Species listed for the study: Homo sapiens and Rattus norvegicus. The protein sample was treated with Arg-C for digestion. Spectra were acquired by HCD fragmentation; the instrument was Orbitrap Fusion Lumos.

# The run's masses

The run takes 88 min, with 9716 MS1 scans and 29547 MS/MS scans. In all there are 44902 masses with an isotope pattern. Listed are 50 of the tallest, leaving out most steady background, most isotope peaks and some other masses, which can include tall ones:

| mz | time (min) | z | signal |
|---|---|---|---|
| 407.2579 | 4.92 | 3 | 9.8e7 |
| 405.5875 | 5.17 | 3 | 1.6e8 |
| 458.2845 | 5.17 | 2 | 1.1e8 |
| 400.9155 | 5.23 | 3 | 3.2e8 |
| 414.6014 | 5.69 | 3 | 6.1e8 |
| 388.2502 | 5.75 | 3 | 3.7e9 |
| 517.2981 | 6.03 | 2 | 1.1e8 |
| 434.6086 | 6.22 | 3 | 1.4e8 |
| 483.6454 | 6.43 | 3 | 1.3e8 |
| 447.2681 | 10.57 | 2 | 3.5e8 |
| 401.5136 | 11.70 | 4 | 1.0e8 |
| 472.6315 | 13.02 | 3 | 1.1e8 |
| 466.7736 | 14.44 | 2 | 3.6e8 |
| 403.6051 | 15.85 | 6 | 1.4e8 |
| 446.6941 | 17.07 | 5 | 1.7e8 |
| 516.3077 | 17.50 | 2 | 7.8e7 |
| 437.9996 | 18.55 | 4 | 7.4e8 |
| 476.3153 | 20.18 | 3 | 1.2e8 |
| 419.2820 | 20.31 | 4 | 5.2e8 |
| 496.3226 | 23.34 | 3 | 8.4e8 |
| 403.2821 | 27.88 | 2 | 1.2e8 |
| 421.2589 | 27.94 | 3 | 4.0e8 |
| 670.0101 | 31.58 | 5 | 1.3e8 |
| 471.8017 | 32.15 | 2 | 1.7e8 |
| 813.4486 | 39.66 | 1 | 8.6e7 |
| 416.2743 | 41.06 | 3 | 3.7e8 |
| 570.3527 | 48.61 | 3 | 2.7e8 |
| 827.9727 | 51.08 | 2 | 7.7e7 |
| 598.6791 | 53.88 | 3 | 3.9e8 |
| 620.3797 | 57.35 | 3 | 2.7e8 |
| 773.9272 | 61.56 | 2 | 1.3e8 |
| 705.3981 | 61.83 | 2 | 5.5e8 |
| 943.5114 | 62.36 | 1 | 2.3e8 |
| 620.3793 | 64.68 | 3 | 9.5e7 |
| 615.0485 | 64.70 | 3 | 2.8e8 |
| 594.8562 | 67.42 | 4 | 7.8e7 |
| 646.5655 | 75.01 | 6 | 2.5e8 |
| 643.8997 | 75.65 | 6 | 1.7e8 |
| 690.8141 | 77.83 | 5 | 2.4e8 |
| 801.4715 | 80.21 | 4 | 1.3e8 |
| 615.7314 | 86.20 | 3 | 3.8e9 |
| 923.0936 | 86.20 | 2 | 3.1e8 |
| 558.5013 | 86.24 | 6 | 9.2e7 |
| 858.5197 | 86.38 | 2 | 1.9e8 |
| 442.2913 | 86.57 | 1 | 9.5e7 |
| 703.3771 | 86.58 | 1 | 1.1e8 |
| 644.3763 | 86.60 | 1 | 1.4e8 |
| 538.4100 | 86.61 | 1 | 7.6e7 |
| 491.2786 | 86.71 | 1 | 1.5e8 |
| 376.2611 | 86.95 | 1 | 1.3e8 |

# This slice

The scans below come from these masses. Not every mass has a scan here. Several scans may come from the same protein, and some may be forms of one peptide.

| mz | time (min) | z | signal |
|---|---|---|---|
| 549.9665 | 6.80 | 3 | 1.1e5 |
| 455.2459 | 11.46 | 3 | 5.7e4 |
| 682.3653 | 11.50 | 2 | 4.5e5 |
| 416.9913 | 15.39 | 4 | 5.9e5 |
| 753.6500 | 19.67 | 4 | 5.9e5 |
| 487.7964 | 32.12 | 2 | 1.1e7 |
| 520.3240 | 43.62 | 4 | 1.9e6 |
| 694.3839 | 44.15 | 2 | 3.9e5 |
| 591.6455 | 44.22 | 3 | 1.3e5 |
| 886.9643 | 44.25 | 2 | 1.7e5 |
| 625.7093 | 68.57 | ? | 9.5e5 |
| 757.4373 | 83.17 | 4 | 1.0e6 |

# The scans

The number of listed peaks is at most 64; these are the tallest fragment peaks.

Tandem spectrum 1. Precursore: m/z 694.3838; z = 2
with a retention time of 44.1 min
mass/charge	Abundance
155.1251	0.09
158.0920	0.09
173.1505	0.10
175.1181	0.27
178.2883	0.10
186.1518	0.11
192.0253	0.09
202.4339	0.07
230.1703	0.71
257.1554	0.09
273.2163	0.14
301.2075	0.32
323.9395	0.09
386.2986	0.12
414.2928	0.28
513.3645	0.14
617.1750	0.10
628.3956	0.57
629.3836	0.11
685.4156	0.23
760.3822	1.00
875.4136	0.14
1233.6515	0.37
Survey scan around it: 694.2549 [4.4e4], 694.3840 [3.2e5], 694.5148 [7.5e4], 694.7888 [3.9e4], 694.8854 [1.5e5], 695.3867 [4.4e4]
Top hit: [+229.1629]-ALVDGPCTQVR
Confidence: highly likely, 90%
Protein: Large ribosomal subunit protein eL14 (RPL14, P50914, Homo sapiens)
Matched peaks:
760.3822 → y7
230.1703 → whole tag
628.3956 → b4
301.2075 → b1
414.2928 → b2
175.1181 → y1
685.4156 → b5
513.3645 → b3
875.4136 → y8
273.2163 → a1
386.2986 → a2
158.0920 → y1-NH3

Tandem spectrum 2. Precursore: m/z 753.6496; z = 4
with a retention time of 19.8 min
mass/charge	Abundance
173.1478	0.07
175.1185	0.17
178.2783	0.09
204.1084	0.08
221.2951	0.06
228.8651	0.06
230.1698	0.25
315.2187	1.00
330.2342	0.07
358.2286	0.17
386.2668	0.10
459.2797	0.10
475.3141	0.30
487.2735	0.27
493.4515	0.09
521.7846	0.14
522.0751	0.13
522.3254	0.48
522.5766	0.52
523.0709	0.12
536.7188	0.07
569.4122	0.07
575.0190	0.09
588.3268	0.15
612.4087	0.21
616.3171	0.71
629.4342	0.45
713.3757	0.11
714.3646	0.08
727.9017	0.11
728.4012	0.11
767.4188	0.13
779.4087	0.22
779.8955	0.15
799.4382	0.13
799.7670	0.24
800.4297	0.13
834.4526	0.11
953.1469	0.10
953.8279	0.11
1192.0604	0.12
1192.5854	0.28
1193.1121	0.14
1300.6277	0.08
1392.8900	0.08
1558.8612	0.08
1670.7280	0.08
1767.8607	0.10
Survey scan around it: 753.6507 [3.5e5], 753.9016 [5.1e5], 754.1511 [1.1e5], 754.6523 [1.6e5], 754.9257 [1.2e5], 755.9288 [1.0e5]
Top hit: [+229.1629]-QEEPPPGPQRPDQSAAAAGPGDPK[+229.1629]R
Confidence: highly likely, 90%
Protein: Telomerase RNA component interacting RNase (TRIR, Q9BQ61, Homo sapiens)
Matched peaks:
315.2187 → y3²⁺
616.3171 → b3
629.4342 → y3
487.2735 → b2
230.1698 → whole tag
799.7670 → y22³⁺+i
779.4087 → b12²⁺
612.4087 → y3-NH3
175.1185 → y1
358.2286 → b1
588.3268 → a3
799.4382 → y22³⁺
1192.0604 → b22²⁺
713.3757 → b4
728.4012 → y13²⁺+i
727.9017 → y13²⁺
459.2797 → a2
330.2342 → a1

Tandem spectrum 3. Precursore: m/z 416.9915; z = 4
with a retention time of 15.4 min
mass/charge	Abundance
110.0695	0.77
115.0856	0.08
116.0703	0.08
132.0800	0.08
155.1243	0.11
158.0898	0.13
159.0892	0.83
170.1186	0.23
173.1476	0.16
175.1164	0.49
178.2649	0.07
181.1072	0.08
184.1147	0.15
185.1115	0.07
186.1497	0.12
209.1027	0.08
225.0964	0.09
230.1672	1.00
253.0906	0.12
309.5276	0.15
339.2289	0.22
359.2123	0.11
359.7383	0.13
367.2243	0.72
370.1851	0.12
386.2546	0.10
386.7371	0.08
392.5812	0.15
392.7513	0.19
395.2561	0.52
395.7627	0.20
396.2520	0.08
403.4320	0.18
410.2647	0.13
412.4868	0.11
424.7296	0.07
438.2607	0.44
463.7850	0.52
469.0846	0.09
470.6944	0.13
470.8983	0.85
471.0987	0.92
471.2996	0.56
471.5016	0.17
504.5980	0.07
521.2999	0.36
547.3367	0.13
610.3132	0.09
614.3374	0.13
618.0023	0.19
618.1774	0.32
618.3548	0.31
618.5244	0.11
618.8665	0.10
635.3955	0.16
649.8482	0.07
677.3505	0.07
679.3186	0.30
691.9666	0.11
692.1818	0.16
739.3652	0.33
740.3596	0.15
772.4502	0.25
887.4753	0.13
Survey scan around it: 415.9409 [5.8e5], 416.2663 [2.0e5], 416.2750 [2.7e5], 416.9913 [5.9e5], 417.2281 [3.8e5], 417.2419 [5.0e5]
Top hit: [+229.1629]-HAWDHAK[+229.1629]SVR
Confidence: almost certain, 99%
Protein: Nucleolar protein 16 (NOP16, Q9Y3C1, Homo sapiens)
Matched peaks:
230.1672 → whole tag
159.0892 → immonium W
110.0695 → immonium H
367.2243 → b1
395.2561 → y5²⁺
463.7850 → y6²⁺
175.1164 → y1
438.2607 → b2
521.2999 → y7²⁺
739.3652 → b4
339.2289 → a1
309.5276 → y6³⁺
184.1147 → b1²⁺
359.7383 → y4²⁺
614.3374 → y8²⁺
158.0898 → y1-NH3
410.2647 → a2
370.1851 → b4²⁺
253.0906 → int. DH
412.4868 → prec-H2O⁴⁺
386.2546 → y5-H2O²⁺
225.0964 → int. DH-CO
181.1072 → int. HA-CO
209.1027 → int. HA
649.8482 → y9²⁺

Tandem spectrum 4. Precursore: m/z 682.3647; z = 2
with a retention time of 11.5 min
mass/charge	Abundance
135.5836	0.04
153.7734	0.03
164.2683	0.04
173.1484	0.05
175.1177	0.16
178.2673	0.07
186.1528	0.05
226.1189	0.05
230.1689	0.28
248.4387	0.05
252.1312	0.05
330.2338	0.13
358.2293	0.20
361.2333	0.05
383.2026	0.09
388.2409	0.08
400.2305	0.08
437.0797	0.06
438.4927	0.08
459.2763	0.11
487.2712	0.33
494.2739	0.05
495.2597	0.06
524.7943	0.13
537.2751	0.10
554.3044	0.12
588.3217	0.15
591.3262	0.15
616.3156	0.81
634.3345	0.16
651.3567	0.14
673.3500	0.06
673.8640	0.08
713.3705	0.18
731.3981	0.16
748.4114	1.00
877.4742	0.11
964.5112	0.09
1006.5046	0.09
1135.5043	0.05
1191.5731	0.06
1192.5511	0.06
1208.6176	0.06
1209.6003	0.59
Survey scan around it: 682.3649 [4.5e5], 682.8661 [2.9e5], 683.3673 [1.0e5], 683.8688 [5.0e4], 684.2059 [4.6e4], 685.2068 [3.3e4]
Relative to scan 2, the neutral mass is about 1647.85 Da lighter. Shared peaks include scan 2's b1, b2, b3, b4 and y1.
Top hit: [+229.1629]-QEEPPPGPQR
Confidence: almost certain, 99%
Protein: Telomerase RNA component interacting RNase (TRIR, Q9BQ61, Homo sapiens)
Matched peaks:
748.4114 → y7
616.3156 → b3
487.2712 → b2
230.1689 → whole tag
358.2293 → b1
713.3705 → b4
175.1177 → y1
634.3345 → y6-NH3
588.3217 → a3
651.3567 → y6
330.2338 → a1
554.3044 → y5
459.2763 → a2
537.2751 → y5-NH3
1006.5046 → y9
383.2026 → y3-NH3
400.2305 → y3
673.3500 → prec-H2O²⁺
226.1189 → int. PQ

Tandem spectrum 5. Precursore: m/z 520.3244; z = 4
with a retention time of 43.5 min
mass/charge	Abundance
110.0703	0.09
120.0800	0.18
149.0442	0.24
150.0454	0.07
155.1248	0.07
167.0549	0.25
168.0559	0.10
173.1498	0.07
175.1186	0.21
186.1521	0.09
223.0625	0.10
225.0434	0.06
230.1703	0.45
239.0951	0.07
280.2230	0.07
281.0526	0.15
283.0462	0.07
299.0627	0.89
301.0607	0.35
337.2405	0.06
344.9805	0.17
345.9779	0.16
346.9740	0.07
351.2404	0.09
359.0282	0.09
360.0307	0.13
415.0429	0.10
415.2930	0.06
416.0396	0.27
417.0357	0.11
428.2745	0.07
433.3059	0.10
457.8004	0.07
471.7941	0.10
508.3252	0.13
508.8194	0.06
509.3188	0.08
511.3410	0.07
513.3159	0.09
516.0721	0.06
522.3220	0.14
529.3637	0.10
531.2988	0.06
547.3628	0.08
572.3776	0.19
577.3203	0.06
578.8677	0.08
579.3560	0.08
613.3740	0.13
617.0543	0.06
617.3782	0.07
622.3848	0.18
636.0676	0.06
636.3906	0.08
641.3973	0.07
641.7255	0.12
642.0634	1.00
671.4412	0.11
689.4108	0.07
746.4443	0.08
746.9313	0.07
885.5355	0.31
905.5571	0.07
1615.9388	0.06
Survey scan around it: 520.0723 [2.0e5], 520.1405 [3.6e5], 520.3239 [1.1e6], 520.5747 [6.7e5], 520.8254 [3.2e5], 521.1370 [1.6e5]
Top hit: [+229.1629]-K[+229.1629]GGPGSTLSFVGK[+229.1629]R
Confidence: almost certain, 99%
Protein: Telomerase RNA component interacting RNase (TRIR, Q9BQ61, Homo sapiens)
Matched peaks:
230.1703 → whole tag
175.1186 → y1
572.3776 → y3-NH3
120.0800 → immonium F
622.3848 → b9²⁺
522.3220 → b7²⁺
613.3740 → b9-H2O²⁺
671.4412 → y4-NH3
471.7941 → b6²⁺
351.2404 → b3²⁺
513.3159 → b7-H2O²⁺
578.8677 → b8²⁺
509.3188 → y7-H2O²⁺
746.4443 → y13²⁺
905.5571 → y6-NH3
689.4108 → y11²⁺
428.2745 → b5²⁺
516.0721 → prec-NH3⁴⁺

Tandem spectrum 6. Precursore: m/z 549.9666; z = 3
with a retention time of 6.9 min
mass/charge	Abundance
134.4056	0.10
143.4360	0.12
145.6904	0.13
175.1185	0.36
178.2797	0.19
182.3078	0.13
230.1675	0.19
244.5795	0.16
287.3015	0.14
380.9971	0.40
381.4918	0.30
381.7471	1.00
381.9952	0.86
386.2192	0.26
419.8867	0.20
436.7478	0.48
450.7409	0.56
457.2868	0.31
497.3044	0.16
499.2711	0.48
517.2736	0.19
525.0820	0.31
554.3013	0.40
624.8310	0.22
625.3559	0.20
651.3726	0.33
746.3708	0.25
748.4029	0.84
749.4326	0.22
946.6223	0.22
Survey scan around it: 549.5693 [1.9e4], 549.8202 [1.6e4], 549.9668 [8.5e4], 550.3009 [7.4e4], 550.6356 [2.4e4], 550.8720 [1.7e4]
Relative to scan 4, the neutral mass is about 284.16 Da heavier. The peaks in common include that scan's y1, y5 and y7.
Top hit: [+229.1629]-QRQEEPPPGPQR
Confidence: almost certain, 99%
Protein: Telomerase RNA component interacting RNase (TRIR, Q9BQ61, Homo sapiens)
Matched peaks:
748.4029 → y7
450.7409 → b5²⁺
499.2711 → b6²⁺
554.3013 → y5
175.1185 → y1
386.2192 → b4²⁺
624.8310 → b9²⁺
625.3559 → b3-NH3
497.3044 → b2-NH3

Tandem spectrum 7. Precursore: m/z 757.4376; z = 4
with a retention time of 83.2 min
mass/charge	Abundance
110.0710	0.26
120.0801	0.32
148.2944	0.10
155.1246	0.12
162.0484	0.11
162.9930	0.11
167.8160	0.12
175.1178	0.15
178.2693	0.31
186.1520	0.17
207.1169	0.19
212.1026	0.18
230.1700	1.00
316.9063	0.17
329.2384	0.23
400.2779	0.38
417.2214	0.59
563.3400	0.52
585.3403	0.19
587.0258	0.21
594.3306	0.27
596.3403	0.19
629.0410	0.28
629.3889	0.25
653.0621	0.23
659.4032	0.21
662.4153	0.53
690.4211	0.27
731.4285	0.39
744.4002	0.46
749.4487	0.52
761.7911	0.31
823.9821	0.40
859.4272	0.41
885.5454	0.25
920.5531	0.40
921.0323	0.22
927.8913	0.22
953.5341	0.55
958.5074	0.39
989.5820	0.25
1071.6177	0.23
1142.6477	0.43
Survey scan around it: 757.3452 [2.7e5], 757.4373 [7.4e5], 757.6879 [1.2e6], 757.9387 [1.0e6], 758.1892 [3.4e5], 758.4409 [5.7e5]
Top hit: [+229.1629]-VAYVSFGPHAGK[+229.1629]LVAIVDVIDQNR
Confidence: almost certain, 99%
Protein: Large ribosomal subunit protein eL14 (RPL14, P50914, Homo sapiens)
Matched peaks:
230.1700 → whole tag
417.2214 → y3
953.5341 → b7
662.4153 → b4
749.4487 → b5
563.3400 → b3
744.4002 → y6
859.4272 → y7
920.5531 → y15²⁺
958.5074 → y8
731.4285 → b5-H2O
400.2779 → b2
120.0801 → immonium F
761.7911 → b18³⁺
629.0410 → b14³⁺
594.3306 → b9²⁺
690.4211 → b16³⁺
110.0710 → immonium H
329.2384 → b1
175.1178 → y1

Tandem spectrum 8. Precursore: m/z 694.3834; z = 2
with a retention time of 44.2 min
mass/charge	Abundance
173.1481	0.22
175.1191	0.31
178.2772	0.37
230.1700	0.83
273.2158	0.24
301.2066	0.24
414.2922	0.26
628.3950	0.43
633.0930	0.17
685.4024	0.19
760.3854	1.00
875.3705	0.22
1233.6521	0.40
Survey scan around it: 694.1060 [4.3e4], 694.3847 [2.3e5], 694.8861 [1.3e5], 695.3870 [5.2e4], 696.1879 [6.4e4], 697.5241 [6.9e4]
The same precursor as scan 1 and at about the same time. The peaks in common include that scan's b1, b2, b4, b5, y1 and y7.
Top hit: [+229.1629]-ALVDGPCTQVR
Confidence: highly likely, 90%
Protein: Large ribosomal subunit protein eL14 (RPL14, P50914, Homo sapiens)
Matched peaks:
760.3854 → y7
230.1700 → whole tag
628.3950 → b4
175.1191 → y1
414.2922 → b2
273.2158 → a1
301.2066 → b1
685.4024 → b5

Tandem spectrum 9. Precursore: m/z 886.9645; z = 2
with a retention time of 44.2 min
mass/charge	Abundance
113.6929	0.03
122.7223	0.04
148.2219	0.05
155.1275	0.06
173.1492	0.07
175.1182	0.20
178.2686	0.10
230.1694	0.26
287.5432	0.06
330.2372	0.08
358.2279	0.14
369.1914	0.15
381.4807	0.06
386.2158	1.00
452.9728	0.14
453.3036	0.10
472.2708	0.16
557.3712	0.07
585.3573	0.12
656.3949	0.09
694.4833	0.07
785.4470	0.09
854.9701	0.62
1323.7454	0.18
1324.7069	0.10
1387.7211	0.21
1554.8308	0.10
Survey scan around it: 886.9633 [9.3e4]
Top hit: [+229.1629]-QNLAEM[+15.9949]GLAVDPNR
Confidence: almost certain, 99%
Protein: Nucleolar protein 16 (NOP16, Q9Y3C1, Homo sapiens)
Matched peaks:
386.2158 → y3
854.9701 → prec-CH4SO²⁺
230.1694 → whole tag
1387.7211 → b11
175.1182 → y1
472.2708 → b2
369.1914 → y3-NH3
358.2279 → b1
585.3573 → b3
656.3949 → b4
785.4470 → b5
330.2372 → a1
557.3712 → a3

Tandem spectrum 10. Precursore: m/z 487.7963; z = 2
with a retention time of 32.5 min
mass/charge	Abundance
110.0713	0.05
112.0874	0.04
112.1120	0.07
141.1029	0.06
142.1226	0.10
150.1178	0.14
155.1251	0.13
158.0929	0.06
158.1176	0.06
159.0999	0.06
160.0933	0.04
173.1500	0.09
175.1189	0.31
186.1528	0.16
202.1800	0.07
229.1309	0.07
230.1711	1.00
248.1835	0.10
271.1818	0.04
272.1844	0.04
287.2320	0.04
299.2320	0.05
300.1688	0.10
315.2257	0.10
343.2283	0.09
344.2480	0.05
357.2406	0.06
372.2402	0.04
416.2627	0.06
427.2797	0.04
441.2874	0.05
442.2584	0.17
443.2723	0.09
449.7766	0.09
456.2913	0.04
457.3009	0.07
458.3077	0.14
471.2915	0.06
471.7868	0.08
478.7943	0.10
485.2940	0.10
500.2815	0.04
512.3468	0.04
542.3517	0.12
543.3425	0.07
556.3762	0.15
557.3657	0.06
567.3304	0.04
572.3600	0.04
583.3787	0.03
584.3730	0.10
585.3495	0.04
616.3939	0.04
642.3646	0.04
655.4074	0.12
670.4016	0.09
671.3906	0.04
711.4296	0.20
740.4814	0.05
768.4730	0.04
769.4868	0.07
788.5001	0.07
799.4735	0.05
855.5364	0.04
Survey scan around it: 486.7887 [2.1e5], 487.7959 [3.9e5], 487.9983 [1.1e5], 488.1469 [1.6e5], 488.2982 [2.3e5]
Top hit: unassigned

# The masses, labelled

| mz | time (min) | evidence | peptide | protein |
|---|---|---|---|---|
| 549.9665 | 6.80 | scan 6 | [+229.1629]-QRQEEPPPGPQR | TRIR |
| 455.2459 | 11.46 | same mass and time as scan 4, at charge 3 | [+229.1629]-QEEPPPGPQR | TRIR |
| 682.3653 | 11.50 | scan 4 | [+229.1629]-QEEPPPGPQR | TRIR |
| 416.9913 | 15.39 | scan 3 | [+229.1629]-HAWDHAK[+229.1629]SVR | NOP16 |
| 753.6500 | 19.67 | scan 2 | [+229.1629]-QEEPPPGPQRPDQSAAAAGPGDPK[+229.1629]R | TRIR |
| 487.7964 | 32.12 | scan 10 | unknown | - |
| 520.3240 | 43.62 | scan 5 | [+229.1629]-K[+229.1629]GGPGSTLSFVGK[+229.1629]R | TRIR |
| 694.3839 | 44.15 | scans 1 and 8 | [+229.1629]-ALVDGPCTQVR | RPL14 |
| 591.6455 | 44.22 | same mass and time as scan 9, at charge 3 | [+229.1629]-QNLAEM[+15.9949]GLAVDPNR | NOP16 |
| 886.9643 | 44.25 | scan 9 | [+229.1629]-QNLAEM[+15.9949]GLAVDPNR | NOP16 |
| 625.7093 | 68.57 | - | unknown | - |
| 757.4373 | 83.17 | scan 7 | [+229.1629]-VAYVSFGPHAGK[+229.1629]LVAIVDVIDQNR | RPL14 |

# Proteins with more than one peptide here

- Scans 1, 7 and 8: 2 peptides of Large ribosomal subunit protein eL14 (RPL14, P50914, Homo sapiens). These scans cover residues 12-46 of its 215 residues.
- Scans 2, 4, 5 and 6: 4 peptides of Telomerase RNA component interacting RNase (TRIR, Q9BQ61, Homo sapiens). These scans cover residues 79-119 of its 176 residues.
- Scans 3 and 9: 2 peptides of Nucleolar protein 16 (NOP16, Q9Y3C1, Homo sapiens). These scans cover residues 41-64 of its 178 residues.